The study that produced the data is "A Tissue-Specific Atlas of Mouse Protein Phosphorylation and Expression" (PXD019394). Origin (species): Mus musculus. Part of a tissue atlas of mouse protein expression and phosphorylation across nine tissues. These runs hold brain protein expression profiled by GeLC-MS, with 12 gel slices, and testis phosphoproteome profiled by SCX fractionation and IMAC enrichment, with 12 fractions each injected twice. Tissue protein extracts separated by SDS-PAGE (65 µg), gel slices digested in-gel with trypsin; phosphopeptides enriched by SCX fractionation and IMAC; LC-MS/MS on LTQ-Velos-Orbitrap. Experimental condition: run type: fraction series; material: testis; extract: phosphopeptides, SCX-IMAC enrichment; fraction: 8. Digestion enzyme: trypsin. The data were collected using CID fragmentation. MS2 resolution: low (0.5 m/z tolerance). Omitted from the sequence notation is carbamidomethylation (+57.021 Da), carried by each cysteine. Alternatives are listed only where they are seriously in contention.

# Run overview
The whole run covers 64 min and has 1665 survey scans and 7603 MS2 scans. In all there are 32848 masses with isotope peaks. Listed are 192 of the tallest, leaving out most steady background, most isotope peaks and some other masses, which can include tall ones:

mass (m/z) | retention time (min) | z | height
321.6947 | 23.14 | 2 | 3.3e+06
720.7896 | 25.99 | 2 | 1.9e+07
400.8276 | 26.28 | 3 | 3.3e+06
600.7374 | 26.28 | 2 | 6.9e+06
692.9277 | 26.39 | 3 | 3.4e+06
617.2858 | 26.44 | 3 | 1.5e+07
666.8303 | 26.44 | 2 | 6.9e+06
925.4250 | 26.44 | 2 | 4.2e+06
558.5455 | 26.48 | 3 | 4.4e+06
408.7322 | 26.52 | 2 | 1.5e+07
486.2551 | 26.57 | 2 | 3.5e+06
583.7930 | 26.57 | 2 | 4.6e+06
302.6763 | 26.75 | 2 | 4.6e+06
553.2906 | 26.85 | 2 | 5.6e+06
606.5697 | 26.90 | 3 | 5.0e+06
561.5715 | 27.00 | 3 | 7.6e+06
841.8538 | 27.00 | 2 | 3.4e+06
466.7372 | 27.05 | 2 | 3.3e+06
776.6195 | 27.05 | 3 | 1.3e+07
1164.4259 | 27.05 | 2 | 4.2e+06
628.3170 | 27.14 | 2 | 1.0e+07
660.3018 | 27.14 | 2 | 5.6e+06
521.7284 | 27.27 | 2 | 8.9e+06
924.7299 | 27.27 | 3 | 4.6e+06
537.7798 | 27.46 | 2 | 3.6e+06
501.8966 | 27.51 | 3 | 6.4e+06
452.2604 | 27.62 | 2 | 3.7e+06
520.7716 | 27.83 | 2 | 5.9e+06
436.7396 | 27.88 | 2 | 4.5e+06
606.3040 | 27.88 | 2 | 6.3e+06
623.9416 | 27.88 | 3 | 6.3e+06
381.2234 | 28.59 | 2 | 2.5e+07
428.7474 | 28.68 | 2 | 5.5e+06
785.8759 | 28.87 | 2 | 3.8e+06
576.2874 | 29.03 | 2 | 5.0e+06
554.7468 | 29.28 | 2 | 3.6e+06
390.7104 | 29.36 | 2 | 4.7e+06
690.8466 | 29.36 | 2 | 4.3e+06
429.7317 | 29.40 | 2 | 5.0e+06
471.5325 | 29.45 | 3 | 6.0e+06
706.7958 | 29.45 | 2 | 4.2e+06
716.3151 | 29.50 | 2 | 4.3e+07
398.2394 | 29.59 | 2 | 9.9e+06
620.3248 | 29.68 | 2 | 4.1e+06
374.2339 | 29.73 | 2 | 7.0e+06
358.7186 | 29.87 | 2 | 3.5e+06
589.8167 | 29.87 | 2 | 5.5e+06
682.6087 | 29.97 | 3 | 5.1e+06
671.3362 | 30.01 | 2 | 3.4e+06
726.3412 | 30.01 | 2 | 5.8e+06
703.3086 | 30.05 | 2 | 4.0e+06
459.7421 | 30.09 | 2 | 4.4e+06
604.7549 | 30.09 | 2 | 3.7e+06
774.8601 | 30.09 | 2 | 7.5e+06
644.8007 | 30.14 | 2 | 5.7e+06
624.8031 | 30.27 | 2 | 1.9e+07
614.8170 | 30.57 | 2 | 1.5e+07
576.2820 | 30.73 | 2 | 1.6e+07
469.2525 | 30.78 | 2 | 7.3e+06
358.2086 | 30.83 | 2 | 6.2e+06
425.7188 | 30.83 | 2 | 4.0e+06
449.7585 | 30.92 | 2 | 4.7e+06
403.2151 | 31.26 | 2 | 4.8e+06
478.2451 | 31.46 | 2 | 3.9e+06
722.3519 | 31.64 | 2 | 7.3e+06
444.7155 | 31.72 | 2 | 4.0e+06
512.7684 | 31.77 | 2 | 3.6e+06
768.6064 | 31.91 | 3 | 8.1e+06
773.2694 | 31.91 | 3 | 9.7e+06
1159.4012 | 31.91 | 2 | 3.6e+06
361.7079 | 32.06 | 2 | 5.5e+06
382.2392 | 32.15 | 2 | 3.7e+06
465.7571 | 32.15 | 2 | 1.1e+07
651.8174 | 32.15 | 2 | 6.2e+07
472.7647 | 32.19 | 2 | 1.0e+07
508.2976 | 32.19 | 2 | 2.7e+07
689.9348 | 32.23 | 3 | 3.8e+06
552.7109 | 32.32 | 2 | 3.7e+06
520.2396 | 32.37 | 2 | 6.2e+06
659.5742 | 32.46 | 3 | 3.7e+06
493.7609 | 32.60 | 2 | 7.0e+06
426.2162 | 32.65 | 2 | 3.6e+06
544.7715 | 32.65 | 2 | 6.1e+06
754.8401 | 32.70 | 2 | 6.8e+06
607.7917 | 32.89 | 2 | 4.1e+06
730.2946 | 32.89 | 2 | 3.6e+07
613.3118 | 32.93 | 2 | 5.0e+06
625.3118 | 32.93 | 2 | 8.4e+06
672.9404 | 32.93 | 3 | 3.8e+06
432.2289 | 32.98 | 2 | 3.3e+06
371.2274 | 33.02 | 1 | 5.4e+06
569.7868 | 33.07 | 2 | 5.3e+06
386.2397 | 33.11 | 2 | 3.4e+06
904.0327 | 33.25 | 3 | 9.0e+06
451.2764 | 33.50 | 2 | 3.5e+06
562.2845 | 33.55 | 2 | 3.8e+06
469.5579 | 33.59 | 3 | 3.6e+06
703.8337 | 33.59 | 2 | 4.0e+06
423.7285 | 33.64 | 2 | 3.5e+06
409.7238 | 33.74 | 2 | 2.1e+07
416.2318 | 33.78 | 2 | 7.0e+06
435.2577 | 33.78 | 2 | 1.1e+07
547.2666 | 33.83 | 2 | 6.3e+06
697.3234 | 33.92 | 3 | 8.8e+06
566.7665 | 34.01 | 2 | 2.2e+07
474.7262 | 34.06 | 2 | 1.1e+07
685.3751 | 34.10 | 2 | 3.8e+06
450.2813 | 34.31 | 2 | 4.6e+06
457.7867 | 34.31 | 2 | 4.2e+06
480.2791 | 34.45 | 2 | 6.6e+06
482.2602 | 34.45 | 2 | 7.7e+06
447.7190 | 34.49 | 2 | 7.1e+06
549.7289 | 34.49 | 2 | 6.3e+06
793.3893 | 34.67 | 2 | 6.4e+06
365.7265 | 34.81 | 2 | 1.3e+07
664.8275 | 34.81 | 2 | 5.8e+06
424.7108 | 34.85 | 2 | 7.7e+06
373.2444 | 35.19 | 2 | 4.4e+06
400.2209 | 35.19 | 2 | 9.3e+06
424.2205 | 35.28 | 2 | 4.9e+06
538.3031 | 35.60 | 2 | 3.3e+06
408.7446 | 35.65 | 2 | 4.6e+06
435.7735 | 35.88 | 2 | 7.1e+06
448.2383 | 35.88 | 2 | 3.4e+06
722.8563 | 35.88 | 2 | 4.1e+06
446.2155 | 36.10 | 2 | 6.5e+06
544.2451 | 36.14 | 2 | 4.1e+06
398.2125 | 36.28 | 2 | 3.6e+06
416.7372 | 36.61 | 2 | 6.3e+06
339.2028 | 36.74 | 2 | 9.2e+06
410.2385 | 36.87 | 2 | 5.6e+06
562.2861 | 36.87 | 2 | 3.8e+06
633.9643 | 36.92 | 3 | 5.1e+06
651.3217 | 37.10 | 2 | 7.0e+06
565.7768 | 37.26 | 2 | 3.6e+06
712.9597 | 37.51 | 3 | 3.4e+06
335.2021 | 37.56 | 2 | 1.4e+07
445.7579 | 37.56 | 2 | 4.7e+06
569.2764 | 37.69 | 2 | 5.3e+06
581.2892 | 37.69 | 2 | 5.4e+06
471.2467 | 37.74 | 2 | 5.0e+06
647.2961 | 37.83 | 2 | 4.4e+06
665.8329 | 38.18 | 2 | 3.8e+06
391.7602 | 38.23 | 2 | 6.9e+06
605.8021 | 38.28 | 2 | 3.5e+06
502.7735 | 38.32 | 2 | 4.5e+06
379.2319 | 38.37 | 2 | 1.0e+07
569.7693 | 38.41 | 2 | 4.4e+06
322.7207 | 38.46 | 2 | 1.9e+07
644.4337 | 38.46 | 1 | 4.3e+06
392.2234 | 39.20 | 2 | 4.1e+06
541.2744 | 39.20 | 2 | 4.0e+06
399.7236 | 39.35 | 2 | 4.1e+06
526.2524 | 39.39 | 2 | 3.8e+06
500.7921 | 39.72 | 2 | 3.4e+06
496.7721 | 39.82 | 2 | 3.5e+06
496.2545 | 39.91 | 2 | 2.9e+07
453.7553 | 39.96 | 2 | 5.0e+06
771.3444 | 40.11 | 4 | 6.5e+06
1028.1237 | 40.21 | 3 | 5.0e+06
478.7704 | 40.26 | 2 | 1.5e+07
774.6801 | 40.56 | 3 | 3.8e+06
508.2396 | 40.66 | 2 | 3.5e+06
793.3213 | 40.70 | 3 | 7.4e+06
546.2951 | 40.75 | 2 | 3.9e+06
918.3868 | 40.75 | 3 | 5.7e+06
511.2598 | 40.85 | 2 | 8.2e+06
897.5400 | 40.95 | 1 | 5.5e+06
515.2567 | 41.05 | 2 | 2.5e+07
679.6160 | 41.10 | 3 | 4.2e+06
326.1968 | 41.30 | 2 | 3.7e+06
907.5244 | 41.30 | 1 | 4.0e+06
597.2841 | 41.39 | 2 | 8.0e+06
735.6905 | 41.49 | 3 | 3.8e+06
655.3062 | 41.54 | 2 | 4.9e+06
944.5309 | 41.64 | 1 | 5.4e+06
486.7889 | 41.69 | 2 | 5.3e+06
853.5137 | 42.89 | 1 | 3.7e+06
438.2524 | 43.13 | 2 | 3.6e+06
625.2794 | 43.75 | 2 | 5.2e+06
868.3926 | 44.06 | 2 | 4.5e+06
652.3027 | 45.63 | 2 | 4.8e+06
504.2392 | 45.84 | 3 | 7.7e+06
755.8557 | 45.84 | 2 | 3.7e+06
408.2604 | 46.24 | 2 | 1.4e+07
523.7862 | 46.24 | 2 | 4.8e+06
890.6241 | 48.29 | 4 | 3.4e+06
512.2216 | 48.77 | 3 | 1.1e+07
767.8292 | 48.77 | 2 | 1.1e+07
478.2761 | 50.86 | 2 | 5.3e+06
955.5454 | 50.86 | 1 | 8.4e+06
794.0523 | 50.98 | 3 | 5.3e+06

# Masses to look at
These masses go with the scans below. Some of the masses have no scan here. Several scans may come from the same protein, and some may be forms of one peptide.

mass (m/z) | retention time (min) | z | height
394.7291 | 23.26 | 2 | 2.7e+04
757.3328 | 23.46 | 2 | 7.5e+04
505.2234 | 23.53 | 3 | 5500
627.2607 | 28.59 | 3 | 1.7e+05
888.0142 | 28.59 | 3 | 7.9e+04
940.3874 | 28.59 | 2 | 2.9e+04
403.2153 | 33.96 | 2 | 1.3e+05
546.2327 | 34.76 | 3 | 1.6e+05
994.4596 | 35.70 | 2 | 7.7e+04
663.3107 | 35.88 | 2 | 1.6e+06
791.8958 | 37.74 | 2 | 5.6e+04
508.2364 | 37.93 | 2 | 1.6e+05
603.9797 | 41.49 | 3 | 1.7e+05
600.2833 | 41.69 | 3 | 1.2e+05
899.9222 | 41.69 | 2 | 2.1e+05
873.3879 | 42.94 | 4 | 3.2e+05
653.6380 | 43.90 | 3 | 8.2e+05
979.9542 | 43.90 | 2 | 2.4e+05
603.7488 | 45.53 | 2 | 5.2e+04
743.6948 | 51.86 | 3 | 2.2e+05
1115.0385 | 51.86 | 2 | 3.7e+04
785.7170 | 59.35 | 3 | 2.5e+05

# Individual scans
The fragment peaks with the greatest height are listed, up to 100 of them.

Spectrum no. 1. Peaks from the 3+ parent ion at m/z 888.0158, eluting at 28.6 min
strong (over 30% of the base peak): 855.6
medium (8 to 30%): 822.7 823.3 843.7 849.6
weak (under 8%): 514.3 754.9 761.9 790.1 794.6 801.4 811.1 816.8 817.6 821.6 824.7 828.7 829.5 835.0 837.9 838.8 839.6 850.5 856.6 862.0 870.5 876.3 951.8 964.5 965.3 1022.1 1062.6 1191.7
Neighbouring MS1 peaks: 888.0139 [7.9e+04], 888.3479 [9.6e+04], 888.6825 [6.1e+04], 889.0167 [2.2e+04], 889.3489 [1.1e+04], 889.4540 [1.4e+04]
Candidates:
1. GGS(+79.97)GGGS(+79.97)DKAGYTTDESSSSSLHTTR (tentative)
Source protein: FMR1 autosomal homolog 2 (Fxr2, A0A991EKZ2), if the peptide is right
Labelled peaks:
y23-H3PO4+++ 761.9
y23+++ 794.6
y24-H3PO4+++ 817.6
precursor-H3PO4+++ 855.6

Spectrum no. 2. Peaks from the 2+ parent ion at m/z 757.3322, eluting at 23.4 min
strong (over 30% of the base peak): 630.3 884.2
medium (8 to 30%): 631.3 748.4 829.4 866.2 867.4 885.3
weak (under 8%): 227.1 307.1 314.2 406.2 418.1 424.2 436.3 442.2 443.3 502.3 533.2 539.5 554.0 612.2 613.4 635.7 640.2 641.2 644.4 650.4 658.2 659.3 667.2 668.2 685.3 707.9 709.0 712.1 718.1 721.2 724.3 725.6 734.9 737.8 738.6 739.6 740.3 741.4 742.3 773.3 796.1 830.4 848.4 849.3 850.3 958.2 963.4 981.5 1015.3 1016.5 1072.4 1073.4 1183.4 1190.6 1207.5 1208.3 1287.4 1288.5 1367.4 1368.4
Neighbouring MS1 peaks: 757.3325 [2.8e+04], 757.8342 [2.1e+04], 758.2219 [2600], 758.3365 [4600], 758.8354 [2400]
Candidates:
1. PESQGGEAQPPECK (confident)
Source protein: FK506-binding protein 15 (Fkbp15, Q6P9Q6)
Labelled peaks:
b2+ 227.1
y2+ 307.1
b4+ 442.2
y4+ 533.2
y5-H2O+ 612.2
y5-H2O+ iso1 613.4
y5+ 630.3
y5+ iso1 631.3
y12++ 644.4
b7+ 685.3
y6-NH3+ 741.4
y6-NH3+ iso1 742.3
precursor-H2O++ 748.4
y7+ 829.4
y7+ iso1 830.4
b9-H2O+ 866.2
b9+ 884.2
b9+ iso1 885.3
y8+ 958.2
y9+ 1015.3
y9+ iso1 1016.5
y10+ 1072.4
y10+ iso1 1073.4
b12+ 1207.5
b12+ iso1 1208.3

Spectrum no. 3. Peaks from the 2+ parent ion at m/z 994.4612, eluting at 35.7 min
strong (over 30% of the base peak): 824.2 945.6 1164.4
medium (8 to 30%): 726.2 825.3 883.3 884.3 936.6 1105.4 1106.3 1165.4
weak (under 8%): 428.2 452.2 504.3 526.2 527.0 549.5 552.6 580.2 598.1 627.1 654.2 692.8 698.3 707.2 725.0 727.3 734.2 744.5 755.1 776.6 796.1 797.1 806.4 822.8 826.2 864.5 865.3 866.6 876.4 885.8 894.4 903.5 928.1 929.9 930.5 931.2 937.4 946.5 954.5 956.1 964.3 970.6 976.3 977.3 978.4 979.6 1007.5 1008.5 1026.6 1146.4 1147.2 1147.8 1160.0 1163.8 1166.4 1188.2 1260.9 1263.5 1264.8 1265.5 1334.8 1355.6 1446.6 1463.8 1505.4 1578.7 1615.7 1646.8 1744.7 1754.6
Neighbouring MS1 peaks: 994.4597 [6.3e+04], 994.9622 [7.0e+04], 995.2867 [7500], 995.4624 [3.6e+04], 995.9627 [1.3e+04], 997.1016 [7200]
Candidates:
1. RSS(+79.97)DQAVPAIPTSNSYSK (leaning)
2. RS(+79.97)SDQAVPAIPTSNSYSK (doubtful)
Source protein: Serine/threonine-protein kinase MARK2 (Mark2, Q05512)
Labelled peaks (best match):
b4-H3PO4+ 428.2
b4+ 526.2
b4+ iso1 527.0
b6-H3PO4+ 627.1
b6+ 725.0
b7-H3PO4+ 726.2
b7-H3PO4+ iso1 727.3
a7+ 796.1
b7+ 824.2
b7+ iso1 825.3
y8+ 883.3
y8+ iso1 884.3
b9-H3PO4+ 894.4
precursor-H3PO4++ 945.6
b10-H3PO4+ 1007.5
b10+ 1105.4
b10+ iso1 1106.3
y11-H2O+ 1146.4
y11-H2O+ iso1 1147.2
y11+ 1164.4
y11+ iso1 1165.4
y12+ 1263.5
y16-H3PO4+ 1646.8
y16+ 1744.7

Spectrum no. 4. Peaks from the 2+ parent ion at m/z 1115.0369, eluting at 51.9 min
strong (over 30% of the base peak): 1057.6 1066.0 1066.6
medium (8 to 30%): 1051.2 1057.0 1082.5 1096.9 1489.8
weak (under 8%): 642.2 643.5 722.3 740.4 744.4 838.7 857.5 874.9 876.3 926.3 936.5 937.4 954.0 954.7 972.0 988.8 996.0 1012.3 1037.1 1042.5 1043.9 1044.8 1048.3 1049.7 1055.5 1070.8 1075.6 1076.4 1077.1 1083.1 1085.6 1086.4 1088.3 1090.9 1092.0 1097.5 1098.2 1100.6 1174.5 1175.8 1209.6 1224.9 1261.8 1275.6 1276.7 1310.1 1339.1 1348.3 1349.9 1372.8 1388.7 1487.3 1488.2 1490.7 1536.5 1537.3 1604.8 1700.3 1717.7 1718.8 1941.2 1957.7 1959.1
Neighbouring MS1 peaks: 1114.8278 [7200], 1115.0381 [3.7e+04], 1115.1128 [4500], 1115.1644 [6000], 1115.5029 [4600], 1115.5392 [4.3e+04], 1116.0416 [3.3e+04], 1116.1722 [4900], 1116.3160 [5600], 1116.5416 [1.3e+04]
Candidates:
1. RTSS(+79.97)LDTITGPYLTGQWPR (doubtful)
2. RTS(+79.97)SLDTITGPYLTGQWPR (doubtful)
3. RT(+79.97)SSLDTITGPYLTGQWPR (doubtful)
Source protein: Glucocorticoid-induced transcript 1 protein (Glcci1, Q8K3I9)
Labelled peaks (best match):
b6-H3PO4+ 642.2
b6+ 740.4
y7+ 857.5
y18++ 1037.1
precursor-H3PO4++ 1066.0
y10+ 1174.5
b11+ 1209.6
y11+ 1275.6
y11+ iso1 1276.7
y12+ 1388.7
y13+ 1489.8
y13+ iso1 1490.7

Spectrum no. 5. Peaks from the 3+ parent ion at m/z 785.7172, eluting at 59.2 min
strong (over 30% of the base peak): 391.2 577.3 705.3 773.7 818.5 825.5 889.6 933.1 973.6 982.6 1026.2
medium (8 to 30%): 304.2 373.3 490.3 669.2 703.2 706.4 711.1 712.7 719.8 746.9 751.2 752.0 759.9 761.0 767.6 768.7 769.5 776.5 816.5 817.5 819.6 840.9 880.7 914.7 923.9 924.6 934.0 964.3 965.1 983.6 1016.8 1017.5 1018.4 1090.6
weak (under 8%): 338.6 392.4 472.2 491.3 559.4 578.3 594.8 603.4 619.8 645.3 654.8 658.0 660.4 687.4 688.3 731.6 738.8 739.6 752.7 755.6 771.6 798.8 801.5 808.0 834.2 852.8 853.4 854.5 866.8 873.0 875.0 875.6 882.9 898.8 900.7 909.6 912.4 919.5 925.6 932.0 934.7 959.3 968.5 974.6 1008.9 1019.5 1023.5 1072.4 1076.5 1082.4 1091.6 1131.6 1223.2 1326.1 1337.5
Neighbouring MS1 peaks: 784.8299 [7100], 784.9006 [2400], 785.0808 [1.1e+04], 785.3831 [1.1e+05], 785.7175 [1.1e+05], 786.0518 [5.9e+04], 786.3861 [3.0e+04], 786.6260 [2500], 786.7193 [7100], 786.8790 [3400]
Candidates:
1. SRESANQPS(+79.97)SVLSLLQSVSER isolated at M+1 (tentative)
2. SRESANQPSS(+79.97)VLSLLQSVSER isolated at M+1 (doubtful)
3. SRES(+79.97)ANQPSSVLSLLQSVSER isolated at M+1 (doubtful)
4. S(+79.97)RESANQPSSVLSLLQSVSER isolated at M+1 (doubtful)
Source protein: Beta-gamma crystallin domain containing 3 (Crybg3, A0A338P6N4)
Labelled peaks (best match):
y2+ 304.2
b3+ 373.3
y3+ 391.2
y4-H2O+ 472.2
y4+ 490.3
y4+ iso1 491.3
y5+ 577.3
y5+ iso1 578.3
b12-H3PO4++ 619.8
b6+ 645.3
b12++ 669.2
y6-H2O+ 687.4
y6+ 705.3
y6+ iso1 706.4
b13++ 712.7
b14-H3PO4++ 719.8
b14-H2O++ 759.9
b15-H3PO4++ 776.5
b15-H2O++ 816.5
y7+ 818.5
y7+ iso1 819.6
b15++ 825.5
b16-H3PO4++ 840.9
b16-H2O++ 880.7
b16++ 889.6
b17-H2O++ 923.9
b17++ 933.1
b18-H2O++ 973.6
b18++ 982.6
y9+ 1018.4
b19++ 1026.2
b20++ 1090.6
y10+ 1131.6

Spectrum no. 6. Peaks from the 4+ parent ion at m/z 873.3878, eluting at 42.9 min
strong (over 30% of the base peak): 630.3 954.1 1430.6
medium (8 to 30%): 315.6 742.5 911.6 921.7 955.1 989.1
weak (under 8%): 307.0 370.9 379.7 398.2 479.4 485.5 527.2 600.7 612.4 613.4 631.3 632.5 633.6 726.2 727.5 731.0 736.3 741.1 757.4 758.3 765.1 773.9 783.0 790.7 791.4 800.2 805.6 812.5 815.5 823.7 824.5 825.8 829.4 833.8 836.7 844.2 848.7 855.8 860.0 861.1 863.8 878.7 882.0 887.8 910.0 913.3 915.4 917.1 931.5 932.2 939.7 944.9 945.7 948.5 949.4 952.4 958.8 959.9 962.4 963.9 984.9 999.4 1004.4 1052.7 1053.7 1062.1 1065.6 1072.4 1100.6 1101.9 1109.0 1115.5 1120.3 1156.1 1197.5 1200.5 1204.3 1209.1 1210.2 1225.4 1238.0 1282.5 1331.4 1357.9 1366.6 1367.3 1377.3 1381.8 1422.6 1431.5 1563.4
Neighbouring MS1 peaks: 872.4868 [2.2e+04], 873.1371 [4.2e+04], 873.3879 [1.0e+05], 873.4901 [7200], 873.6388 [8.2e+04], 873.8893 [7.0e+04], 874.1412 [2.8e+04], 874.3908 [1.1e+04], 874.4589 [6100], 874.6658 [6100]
Candidates:
1. RLS(+79.97)LT(+79.97)PDPEKGEPPALDPESQGGEAQPPECK isolated at M+1 (confident)
Source protein: FK506-binding protein 15 (Fkbp15, Q6P9Q6)
Labelled peaks:
y5++ 315.6
y5+ 630.3
y5+ iso1 631.3
b12++ 742.5
y14++ 757.4
y6+ 758.3
y7+ 829.4
b25+++ 911.6
b26-H3PO4+++ 921.7
b16++ 931.5
b26+++ or b27-H3PO4+++ 954.1
b17++ 989.1
y10+ 1072.4
b19++ 1101.9
b25++ 1366.6
b26-H3PO4++ 1381.8
b26++ 1430.6

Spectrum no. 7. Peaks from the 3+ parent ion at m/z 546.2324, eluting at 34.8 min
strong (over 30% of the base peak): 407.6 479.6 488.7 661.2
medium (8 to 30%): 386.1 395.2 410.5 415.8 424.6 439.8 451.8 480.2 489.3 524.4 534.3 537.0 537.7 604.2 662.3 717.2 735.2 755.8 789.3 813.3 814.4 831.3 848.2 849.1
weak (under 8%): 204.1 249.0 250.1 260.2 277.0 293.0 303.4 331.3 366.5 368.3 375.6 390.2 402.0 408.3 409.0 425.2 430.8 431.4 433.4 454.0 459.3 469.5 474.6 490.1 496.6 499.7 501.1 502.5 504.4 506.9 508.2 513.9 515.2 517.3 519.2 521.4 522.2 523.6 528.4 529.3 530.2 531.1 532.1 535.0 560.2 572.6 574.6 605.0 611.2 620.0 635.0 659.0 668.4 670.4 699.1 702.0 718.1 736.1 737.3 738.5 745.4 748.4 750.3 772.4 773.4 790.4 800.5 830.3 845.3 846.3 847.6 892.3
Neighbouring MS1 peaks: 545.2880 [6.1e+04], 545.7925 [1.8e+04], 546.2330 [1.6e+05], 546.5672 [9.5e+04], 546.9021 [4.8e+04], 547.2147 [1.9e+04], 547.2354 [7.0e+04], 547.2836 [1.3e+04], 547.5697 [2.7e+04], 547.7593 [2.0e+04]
Candidates:
1. S(+79.97)HSLDDLQGDADVGK (leaning)
2. SHS(+79.97)LDDLQGDADVGK (doubtful)
Source protein: SAM and SH3 domain-containing protein 1 (Sash1, P59808)
Labelled peaks (best match):
a2+ 277.0
b7-H3PO4++ 375.6
y8-H2O++ 386.1
y8++ 395.2
b7-H2O++ 415.8
b7++ 424.6
b8-H3PO4++ 439.8
y9++ 451.8
b8-H2O++ 479.6
b8++ 488.7
y5+ 489.3
y5+ iso1 490.1
b5-H3PO4+ 522.2
y6+ 604.2
y7+ 661.2
y7+ iso1 662.3
b6-H2O+ or b13++ 717.2
b6+ 735.2
b6+ iso1 736.1
b7-H3PO4+ 750.3
y8+ 789.3
y8+ iso1 790.4
b7+ 848.2
b7+ iso1 849.1

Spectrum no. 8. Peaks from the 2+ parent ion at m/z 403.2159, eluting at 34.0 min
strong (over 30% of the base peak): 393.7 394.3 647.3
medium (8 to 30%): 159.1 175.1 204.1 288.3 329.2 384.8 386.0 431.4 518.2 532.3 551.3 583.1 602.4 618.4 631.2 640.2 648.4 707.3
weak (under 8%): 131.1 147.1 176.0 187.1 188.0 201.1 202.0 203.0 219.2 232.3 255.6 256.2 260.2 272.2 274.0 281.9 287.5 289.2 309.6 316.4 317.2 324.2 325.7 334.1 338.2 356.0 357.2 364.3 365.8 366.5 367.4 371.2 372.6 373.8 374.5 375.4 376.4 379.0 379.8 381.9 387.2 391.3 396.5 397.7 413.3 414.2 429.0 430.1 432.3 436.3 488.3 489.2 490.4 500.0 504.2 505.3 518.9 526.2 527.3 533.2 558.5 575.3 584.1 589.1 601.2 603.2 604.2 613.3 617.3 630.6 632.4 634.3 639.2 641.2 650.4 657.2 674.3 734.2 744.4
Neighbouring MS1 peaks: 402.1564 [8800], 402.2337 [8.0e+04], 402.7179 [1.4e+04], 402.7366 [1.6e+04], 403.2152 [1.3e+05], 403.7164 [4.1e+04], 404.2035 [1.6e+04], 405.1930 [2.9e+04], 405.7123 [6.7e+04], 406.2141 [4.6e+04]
Candidates:
1. ASDMLIR (tentative)
Source protein: RNA-binding protein 25 (Rbm25, B2RY56), if the peptide is right
Labelled peaks:
a2+ 131.1
b2+ 159.1
y1+ 175.1
b3+ 274.0
y2+ 288.3
precursor-H2O++ 394.3
b5+ 518.2
y4+ 532.3
y4+ iso1 533.2
b6-H2O+ 613.3
b6+ 631.2
b6+ iso1 632.4
y5+ 647.3
y5+ iso1 648.4

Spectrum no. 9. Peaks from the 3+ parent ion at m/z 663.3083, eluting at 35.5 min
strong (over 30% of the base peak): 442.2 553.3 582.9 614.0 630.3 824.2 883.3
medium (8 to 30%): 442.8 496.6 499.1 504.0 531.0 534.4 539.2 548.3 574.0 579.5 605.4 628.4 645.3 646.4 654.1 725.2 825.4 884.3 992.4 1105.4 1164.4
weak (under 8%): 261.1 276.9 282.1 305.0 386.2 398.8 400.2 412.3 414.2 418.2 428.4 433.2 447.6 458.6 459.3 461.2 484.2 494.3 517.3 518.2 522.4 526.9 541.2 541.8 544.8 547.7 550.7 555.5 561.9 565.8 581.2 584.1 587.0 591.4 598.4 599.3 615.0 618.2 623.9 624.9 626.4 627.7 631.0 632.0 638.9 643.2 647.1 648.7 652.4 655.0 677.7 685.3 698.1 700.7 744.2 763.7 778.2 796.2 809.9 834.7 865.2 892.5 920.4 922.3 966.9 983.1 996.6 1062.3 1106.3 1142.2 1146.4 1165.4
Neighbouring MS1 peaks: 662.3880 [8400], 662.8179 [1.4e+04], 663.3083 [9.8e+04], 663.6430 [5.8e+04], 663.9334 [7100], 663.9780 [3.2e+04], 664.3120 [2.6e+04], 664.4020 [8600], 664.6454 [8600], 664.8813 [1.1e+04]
Candidates:
1. RSS(+79.97)DQAVPAIPTSNSYSK (tentative)
2. RS(+79.97)SDQAVPAIPTSNSYSK (tentative)
Source protein: Serine/threonine-protein kinase MARK2 (Mark2, Q05512)
Labelled peaks (best match):
y8++ 442.2
b9-H3PO4++ 447.6
y4+ 484.2
b9++ 496.6
y9++ 499.1
y10++ 534.4
b10++ 553.3
y11++ 582.9
precursor-H3PO4+++ 630.3
b5+ 654.1
b5+ iso1 655.0
y6+ 685.3
b6+ 725.2
b7+ 824.2
b7+ iso1 825.4
y8+ 883.3
y8+ iso1 884.3
b9+ 992.4
b10+ 1105.4
b10+ iso1 1106.3
y11+ 1164.4
y11+ iso1 1165.4

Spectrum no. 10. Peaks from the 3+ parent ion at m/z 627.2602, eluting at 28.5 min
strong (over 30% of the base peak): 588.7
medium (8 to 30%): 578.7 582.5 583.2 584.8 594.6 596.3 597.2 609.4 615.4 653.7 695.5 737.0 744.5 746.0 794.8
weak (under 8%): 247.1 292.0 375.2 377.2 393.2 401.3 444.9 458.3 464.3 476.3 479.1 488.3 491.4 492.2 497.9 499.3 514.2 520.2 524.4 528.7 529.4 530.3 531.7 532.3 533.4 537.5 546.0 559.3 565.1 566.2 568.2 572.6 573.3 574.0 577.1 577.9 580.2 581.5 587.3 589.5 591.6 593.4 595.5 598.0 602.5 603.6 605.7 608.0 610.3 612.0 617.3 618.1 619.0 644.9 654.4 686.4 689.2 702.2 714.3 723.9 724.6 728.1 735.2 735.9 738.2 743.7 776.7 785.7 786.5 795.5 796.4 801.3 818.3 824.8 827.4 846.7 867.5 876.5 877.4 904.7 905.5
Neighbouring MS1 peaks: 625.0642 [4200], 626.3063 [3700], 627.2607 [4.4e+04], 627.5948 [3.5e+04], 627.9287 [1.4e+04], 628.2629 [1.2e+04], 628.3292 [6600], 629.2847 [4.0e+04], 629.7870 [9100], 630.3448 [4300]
Candidates:
1. AGYTT(+79.97)DESSSSSLHTTR (fairly confident)
Source protein: FMR1 autosomal homolog 2 (Fxr2, A0A991EKZ2)
Labelled peaks:
b10-H3PO4++ 491.4
y4+ 514.2
y15+++ 584.8
precursor-H3PO4+++ 594.6
y11++ 596.3
y5-H2O+ 609.4
y5-H2O+ iso1 610.3
y12++ 653.7
b6+ 689.2
y13-H3PO4++ 695.5
y6+ 714.3
y13++ 744.5
y14-H3PO4++ 746.0
y14++ 794.8
b7+ 818.3
y15++ 876.5

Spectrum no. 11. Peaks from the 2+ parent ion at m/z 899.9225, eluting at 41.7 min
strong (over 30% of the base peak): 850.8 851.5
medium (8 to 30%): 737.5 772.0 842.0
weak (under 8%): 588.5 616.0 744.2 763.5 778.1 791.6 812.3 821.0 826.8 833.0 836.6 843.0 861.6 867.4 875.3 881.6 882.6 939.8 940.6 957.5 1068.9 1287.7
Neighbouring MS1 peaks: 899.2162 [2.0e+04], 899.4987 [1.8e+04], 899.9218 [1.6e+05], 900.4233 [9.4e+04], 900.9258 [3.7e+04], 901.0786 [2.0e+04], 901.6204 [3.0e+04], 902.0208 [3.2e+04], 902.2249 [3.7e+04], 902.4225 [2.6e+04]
Candidates:
1. SAS(+79.97)WGSADQLKEQIAK (fairly confident)
Source protein: a variant or close relative of Glucocorticoid-induced transcript 1 protein (Glcci1, Q8K3I9)
Labelled peaks:
y13++ 737.5
b8-H3PO4+ 744.2
y14-H3PO4++ 772.0
y14++ 821.0
b8+ 842.0
b8+ iso1 843.0
precursor-H3PO4++ 850.8
y8+ 957.5

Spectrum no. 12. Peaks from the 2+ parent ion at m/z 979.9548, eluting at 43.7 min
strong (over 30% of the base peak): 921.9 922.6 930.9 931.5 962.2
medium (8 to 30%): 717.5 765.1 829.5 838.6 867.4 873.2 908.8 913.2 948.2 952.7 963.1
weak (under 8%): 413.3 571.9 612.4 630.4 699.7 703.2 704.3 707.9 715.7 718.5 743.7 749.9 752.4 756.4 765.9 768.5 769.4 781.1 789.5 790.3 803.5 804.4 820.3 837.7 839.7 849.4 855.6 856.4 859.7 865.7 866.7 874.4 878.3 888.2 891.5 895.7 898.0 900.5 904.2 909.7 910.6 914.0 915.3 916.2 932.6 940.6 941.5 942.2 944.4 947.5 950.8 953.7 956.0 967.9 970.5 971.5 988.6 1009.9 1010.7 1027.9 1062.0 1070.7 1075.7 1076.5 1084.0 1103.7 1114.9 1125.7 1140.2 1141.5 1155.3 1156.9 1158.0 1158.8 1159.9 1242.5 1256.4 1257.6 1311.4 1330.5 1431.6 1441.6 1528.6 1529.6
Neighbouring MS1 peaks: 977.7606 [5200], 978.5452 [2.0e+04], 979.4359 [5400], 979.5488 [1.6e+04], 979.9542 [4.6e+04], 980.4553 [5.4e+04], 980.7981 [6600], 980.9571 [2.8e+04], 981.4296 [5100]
Candidates:
1. WPFSGKT(+79.97)SPSSSPASLSR (leaning)
2. WPFSGKTSPSS(+79.97)SPASLSR (doubtful)
3. WPFSGKTS(+79.97)PSSSPASLSR (doubtful)
Source protein: Choline-phosphate cytidylyltransferase A (Pcyt1a, P49586)
Labelled peaks (best match):
b3-H2O+ 413.3
y6+ 630.4
b6+ 703.2
b6+ iso1 704.3
y7+ 717.5
y7+ iso1 718.5
y15++ 765.1
y16-H3PO4++ 789.5
y16-H2O++ 829.5
y16++ 838.6
b7-NH3+ 867.4
b8-H3PO4+ or y9-H2O+ 873.2
y9+ 891.5
precursor-H3PO4++ 930.9
y11+ 1075.7

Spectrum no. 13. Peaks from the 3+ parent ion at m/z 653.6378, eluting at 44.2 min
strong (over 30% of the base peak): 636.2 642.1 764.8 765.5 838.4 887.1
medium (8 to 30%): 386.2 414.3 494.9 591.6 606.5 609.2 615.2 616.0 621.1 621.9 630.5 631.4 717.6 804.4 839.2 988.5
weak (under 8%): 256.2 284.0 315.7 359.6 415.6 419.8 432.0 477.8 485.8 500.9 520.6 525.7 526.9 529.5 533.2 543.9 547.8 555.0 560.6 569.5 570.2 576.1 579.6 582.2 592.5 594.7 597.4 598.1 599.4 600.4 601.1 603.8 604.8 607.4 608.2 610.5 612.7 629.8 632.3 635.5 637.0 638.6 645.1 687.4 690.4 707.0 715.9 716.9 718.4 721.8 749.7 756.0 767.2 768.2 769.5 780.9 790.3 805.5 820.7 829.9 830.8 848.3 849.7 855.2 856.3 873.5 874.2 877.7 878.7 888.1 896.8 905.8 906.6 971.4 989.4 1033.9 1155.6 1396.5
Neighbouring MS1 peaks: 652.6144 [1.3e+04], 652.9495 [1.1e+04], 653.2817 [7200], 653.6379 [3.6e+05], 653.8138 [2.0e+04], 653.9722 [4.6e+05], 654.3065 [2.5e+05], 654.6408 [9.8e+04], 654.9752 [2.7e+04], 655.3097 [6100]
Candidates:
1. WPFSGKTS(+79.97)PSSSPASLSR (tentative)
2. WPFS(+79.97)GKTSPSSSPASLSR (doubtful)
3. WPFSGKT(+79.97)SPSSSPASLSR (doubtful)
Source protein: Choline-phosphate cytidylyltransferase A (Pcyt1a, P49586)
Labelled peaks (best match):
a2+ 256.2
b3-NH3+ 414.3
y10++ 494.9
y5+ 533.2
y17+++ 591.6
precursor-H3PO4+++ 621.1
y6+ 630.5
y6+ iso1 631.4
y7+ 717.6
y7+ iso1 718.4
y15++ 764.8
y8+ or b7+ 804.4
y16++ 838.4
y17++ 887.1
b8+ 971.4
y10+ 988.5
y10+ iso1 989.4

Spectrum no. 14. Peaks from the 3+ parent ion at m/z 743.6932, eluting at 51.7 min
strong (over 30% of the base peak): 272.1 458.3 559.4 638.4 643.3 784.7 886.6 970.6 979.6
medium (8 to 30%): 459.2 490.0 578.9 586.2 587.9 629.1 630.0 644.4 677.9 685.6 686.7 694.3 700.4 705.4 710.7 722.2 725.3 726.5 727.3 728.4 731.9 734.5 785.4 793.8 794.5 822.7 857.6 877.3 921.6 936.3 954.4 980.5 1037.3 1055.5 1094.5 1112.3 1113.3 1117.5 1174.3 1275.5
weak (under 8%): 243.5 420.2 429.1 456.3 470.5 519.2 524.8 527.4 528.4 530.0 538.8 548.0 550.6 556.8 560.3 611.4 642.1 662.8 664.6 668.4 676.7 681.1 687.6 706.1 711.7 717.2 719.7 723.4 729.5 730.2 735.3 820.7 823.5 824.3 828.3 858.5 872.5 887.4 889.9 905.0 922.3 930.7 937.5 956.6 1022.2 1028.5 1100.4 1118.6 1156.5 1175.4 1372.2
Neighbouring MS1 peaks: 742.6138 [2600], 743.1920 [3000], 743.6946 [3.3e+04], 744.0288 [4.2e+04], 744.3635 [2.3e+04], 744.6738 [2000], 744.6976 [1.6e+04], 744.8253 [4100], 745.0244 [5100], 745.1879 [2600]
Candidates:
1. RTSS(+79.97)LDTITGPYLTGQWPR (tentative)
2. RTS(+79.97)SLDTITGPYLTGQWPR (doubtful)
3. RT(+79.97)SSLDTITGPYLTGQWPR (doubtful)
Source protein: Glucocorticoid-induced transcript 1 protein (Glcci1, Q8K3I9)
Labelled peaks (best match):
y2+ 272.1
y3+ 458.3
y3+ iso1 459.2
b9-H2O++ 519.2
b9++ 528.4
y9++ 559.4
y10-H2O++ 578.9
y4+ 586.2
y10++ 587.9
y11++ 638.4
y5+ 643.3
y5+ iso1 644.4
b12-H2O++ 677.9
b13-H3PO4++ 694.3
b6-H2O+ 722.2
b13-H2O++ 734.5
b14++ or y14-H2O++ 793.8
b15++ 822.7
b16-H2O++ 877.3
b16++ 886.6
b17-H3PO4++ 930.7
b8-H2O+ 936.3
b8+ 954.4
b17-H2O++ 970.6
b17++ 979.6
y18++ 1037.3
b9+ 1055.5
b10+ 1112.3
b10+ iso1 1113.3
y9+ 1117.5
y9+ iso1 1118.6
y10-H2O+ 1156.5
y11+ 1275.5

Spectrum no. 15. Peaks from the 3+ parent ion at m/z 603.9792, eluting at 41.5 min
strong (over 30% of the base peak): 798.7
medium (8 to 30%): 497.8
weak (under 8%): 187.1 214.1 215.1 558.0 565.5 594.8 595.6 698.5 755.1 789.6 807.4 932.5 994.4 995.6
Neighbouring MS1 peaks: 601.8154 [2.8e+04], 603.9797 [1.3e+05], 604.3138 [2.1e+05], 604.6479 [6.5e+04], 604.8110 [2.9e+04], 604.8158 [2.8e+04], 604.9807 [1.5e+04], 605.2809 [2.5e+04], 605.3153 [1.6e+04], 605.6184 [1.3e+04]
Candidates:
1. TISINS(+79.97)PKAPAFQTVR (leaning)
2. TISINSPKAPAFQT(+79.97)VR (doubtful)
Source protein: PHD and RING finger domain-containing protein 1 (Phrf1, A6H619)
Labelled peaks (best match):
a2+ 187.1
b2+ 215.1
y13-H2O+++ 497.8
y14-H2O++ 789.6
y14++ 798.7

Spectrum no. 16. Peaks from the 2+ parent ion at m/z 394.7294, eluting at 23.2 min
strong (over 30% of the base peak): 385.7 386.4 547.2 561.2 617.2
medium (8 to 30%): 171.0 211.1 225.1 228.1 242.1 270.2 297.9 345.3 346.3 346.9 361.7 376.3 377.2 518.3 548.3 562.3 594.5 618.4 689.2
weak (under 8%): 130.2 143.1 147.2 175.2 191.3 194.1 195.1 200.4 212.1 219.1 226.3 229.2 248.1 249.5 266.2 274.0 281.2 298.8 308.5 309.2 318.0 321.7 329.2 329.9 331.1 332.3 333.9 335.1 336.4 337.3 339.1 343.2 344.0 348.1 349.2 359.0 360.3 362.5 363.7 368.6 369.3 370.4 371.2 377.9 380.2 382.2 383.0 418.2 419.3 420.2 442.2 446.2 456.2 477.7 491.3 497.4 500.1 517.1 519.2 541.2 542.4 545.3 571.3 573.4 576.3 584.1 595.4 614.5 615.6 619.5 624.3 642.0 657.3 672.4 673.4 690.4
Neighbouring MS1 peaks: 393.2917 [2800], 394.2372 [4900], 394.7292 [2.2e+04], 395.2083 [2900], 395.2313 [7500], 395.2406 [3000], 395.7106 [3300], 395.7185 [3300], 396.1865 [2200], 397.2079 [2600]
Candidates:
1. VQDVVTK (fairly confident)
Source protein: Heat shock protein 75 kDa, mitochondrial (Trap1, Q9CQN1)
Labelled peaks:
b2-NH3+ 211.1
b2+ 228.1
y2+ 248.1
y6++ 345.3
precursor-H2O++ 385.7
precursor-NH3++ 386.4
b4+ 442.2
y4+ 446.2
b5+ 541.2
y5+ 561.2
y5+ iso1 562.3
y6+ 689.2
y6+ iso1 690.4

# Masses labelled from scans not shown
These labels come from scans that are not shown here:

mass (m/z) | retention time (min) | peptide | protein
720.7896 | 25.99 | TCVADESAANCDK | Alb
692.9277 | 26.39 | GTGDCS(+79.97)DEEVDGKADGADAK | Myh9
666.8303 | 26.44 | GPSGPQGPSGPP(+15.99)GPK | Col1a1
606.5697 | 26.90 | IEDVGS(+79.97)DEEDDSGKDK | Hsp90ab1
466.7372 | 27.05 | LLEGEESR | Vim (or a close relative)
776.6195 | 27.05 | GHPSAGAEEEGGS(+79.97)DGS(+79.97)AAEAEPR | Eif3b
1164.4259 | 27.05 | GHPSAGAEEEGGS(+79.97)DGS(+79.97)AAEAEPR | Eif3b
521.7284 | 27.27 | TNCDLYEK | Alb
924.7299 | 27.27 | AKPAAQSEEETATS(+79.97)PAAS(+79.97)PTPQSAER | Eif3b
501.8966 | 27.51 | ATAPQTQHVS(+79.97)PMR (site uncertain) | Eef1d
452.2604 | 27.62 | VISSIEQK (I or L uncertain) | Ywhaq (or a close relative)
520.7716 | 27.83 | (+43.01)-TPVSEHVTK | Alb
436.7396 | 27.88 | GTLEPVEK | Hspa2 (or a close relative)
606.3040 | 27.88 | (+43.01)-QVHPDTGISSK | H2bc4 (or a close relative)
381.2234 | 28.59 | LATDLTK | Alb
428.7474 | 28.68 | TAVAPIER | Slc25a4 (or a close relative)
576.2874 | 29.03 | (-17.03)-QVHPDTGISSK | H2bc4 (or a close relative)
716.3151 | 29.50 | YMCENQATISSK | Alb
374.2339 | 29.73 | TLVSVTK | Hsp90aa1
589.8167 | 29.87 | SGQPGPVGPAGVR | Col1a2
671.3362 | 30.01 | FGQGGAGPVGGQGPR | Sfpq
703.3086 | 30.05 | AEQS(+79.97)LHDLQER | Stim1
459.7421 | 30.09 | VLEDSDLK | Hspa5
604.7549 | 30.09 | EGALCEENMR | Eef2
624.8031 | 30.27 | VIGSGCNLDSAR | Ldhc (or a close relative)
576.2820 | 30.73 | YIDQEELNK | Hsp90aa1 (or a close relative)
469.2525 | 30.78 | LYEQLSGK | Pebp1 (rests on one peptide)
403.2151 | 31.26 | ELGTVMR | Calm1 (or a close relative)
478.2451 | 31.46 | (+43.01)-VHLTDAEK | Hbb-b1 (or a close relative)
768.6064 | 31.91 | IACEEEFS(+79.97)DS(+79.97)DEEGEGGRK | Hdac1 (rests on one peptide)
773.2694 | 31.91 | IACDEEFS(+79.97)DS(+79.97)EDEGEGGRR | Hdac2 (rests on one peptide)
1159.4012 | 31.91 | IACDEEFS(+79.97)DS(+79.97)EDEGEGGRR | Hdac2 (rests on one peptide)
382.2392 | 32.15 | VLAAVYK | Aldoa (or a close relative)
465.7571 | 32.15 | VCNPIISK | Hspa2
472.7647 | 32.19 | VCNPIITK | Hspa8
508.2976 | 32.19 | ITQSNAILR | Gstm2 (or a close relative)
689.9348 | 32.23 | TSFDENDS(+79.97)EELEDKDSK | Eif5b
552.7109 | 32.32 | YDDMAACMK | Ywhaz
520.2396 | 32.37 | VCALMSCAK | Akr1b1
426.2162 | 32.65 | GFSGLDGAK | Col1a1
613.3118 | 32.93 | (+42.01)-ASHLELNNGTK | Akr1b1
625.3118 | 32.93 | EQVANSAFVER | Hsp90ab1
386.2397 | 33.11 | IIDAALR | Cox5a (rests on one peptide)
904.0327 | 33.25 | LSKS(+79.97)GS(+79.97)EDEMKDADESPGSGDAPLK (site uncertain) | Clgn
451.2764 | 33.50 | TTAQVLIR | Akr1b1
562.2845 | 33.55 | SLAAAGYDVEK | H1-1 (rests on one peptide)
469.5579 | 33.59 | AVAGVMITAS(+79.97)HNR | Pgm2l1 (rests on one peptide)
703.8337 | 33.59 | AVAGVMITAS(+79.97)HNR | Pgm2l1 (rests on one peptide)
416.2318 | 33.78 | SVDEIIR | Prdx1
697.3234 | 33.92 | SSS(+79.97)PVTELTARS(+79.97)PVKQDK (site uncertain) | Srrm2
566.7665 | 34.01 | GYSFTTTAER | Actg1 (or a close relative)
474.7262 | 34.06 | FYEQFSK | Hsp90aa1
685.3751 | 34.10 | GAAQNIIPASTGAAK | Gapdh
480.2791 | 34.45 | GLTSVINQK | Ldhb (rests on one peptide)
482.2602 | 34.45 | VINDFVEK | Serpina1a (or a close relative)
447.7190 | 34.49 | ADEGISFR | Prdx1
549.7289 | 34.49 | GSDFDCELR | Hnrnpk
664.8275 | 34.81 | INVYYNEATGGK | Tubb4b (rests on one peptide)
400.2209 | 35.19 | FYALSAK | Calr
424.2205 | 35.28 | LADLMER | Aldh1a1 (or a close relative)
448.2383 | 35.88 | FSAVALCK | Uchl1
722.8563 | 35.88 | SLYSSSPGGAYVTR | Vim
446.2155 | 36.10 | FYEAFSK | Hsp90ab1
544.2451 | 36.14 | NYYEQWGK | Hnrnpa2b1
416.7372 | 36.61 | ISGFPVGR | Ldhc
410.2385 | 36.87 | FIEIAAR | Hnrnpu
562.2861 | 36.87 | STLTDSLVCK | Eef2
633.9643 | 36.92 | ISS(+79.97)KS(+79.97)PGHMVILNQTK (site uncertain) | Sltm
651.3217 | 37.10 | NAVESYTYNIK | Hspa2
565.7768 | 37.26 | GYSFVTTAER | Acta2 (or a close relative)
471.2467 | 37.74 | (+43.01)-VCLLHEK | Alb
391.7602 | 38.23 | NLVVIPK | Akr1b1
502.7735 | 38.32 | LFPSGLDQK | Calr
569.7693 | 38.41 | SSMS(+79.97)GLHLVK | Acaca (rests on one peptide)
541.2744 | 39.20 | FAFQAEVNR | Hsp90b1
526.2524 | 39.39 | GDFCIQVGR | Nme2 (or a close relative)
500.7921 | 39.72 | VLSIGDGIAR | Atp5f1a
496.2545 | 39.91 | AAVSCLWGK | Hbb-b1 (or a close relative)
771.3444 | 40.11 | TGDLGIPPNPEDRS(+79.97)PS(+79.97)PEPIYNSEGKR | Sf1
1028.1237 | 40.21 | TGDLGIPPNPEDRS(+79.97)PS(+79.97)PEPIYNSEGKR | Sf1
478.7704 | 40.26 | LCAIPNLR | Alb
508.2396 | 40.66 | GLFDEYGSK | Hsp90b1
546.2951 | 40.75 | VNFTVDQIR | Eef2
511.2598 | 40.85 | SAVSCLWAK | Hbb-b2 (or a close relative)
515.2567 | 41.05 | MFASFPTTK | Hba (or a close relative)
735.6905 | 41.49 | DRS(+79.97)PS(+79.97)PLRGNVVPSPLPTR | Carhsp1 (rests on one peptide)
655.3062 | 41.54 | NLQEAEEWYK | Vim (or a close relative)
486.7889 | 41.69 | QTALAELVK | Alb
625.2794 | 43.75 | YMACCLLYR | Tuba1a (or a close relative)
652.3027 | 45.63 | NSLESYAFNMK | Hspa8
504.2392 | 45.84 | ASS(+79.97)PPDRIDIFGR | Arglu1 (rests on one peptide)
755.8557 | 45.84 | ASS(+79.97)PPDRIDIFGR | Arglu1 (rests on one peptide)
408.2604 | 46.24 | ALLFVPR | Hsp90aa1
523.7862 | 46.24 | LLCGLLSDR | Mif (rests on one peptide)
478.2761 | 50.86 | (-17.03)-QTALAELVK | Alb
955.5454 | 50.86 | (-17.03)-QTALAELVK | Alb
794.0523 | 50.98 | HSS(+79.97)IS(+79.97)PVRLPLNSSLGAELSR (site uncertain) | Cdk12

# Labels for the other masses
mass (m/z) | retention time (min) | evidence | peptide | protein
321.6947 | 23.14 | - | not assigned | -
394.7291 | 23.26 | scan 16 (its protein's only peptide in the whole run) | VQDVVTK | Trap1 (rests on one peptide)
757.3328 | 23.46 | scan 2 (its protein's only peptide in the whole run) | PESQGGEAQPPECK | Fkbp15 (rests on one peptide)
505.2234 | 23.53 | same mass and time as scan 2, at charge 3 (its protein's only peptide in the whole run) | PESQGGEAQPPECK | Fkbp15 (rests on one peptide)
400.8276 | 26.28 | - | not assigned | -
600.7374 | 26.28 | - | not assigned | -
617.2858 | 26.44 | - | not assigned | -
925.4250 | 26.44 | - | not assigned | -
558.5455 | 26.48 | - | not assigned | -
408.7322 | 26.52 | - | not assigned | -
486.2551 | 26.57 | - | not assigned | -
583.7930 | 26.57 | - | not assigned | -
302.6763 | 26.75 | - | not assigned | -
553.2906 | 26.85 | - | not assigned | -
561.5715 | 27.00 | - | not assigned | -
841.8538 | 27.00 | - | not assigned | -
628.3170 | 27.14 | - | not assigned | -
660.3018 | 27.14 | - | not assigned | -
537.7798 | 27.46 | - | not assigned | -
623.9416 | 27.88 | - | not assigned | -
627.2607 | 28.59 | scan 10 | AGYTT(+79.97)DESSSSSLHTTR | Fxr2
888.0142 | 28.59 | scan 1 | GGS(+79.97)GGGS(+79.97)DKAGYTTDESSSSSLHTTR (uncertain) | Fxr2, if the peptide is right
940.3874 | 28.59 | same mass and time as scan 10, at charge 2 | AGYTT(+79.97)DESSSSSLHTTR | Fxr2
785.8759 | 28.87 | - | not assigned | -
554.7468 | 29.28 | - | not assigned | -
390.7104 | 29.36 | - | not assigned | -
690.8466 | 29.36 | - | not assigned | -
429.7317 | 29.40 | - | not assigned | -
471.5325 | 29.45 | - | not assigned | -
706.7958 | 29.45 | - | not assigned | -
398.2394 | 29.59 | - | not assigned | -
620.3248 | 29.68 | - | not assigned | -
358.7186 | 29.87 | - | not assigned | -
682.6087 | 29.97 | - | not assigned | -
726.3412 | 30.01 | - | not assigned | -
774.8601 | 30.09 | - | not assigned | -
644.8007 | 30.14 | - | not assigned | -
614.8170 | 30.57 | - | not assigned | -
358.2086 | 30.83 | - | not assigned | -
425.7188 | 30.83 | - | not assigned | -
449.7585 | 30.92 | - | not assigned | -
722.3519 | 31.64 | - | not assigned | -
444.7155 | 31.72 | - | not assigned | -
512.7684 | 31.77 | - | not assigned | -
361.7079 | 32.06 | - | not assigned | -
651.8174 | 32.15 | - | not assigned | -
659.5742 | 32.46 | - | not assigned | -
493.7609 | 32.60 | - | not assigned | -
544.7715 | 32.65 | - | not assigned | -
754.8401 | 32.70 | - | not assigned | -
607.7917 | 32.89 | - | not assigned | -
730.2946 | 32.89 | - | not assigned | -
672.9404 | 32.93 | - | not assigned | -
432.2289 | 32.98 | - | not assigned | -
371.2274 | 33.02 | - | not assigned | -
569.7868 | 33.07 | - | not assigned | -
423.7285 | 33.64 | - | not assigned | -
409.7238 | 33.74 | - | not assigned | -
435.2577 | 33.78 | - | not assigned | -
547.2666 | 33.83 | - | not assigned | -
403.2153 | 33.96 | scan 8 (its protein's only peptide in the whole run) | ASDMLIR (uncertain) | Rbm25, if the peptide is right (rests on one peptide)
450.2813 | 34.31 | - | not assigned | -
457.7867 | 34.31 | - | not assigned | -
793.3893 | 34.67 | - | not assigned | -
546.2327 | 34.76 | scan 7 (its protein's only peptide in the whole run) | S(+79.97)HSLDDLQGDADVGK (site uncertain) | Sash1 (rests on one peptide)
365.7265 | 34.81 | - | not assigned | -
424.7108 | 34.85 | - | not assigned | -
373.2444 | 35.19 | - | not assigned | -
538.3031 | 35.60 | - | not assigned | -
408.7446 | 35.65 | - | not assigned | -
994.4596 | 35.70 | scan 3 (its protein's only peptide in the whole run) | RSS(+79.97)DQAVPAIPTSNSYSK (site uncertain) | Mark2 (rests on one peptide)
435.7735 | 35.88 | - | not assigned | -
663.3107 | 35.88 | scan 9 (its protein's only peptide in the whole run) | RSS(+79.97)DQAVPAIPTSNSYSK (site uncertain) | Mark2 (rests on one peptide)
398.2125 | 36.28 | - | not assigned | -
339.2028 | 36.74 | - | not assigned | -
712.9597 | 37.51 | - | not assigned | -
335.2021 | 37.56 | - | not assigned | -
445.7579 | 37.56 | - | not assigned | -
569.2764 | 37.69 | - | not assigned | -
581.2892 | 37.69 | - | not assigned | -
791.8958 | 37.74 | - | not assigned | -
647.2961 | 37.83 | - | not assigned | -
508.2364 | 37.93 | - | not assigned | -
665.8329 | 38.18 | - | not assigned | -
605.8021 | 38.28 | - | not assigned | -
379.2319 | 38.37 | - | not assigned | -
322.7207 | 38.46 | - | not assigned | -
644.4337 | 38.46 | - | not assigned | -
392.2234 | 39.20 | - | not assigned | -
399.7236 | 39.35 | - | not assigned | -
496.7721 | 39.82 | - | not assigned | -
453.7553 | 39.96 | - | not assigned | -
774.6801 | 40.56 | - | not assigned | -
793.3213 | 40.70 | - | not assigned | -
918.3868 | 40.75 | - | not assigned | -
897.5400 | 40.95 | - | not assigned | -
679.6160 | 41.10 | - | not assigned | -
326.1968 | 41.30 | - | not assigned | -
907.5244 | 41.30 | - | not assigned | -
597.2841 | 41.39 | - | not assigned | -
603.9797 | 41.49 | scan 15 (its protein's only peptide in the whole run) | TISINS(+79.97)PKAPAFQTVR (site uncertain) | Phrf1 (rests on one peptide)
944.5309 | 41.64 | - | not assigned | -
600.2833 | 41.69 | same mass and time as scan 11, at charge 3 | SAS(+79.97)WGSADQLKEQIAK | a variant or close relative of Glcci1
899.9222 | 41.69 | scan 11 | SAS(+79.97)WGSADQLKEQIAK | a variant or close relative of Glcci1
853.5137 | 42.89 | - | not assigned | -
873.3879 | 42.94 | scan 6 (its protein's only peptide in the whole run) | RLS(+79.97)LT(+79.97)PDPEKGEPPALDPESQGGEAQPPECK isolated at M+1 | Fkbp15 (rests on one peptide)
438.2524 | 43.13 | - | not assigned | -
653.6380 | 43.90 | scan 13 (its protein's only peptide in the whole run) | WPFSGKTS(+79.97)PSSSPASLSR (site uncertain) | Pcyt1a (rests on one peptide)
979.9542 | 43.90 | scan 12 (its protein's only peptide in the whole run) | WPFSGKT(+79.97)SPSSSPASLSR (site uncertain) | Pcyt1a (rests on one peptide)
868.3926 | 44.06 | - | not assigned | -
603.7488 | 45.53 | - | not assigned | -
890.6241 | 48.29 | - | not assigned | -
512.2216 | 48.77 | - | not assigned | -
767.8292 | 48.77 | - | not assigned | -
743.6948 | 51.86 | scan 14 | RTSS(+79.97)LDTITGPYLTGQWPR (site uncertain) | Glcci1
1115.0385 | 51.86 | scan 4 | RTSS(+79.97)LDTITGPYLTGQWPR (site uncertain) | Glcci1
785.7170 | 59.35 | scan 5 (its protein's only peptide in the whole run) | SRESANQPS(+79.97)SVLSLLQSVSER isolated at M+1 (site uncertain) | Crybg3 (rests on one peptide)

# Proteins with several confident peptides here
- Scans 2 and 6: 2 peptides of FK506-binding protein 15 (Fkbp15, Q6P9Q6). These scans cover residues 1089-1119 of its 1216 residues.
- Scans 4, 11 and 14: 2 peptides of Glucocorticoid-induced transcript 1 protein (Glcci1, Q8K3I9) or of its close relatives.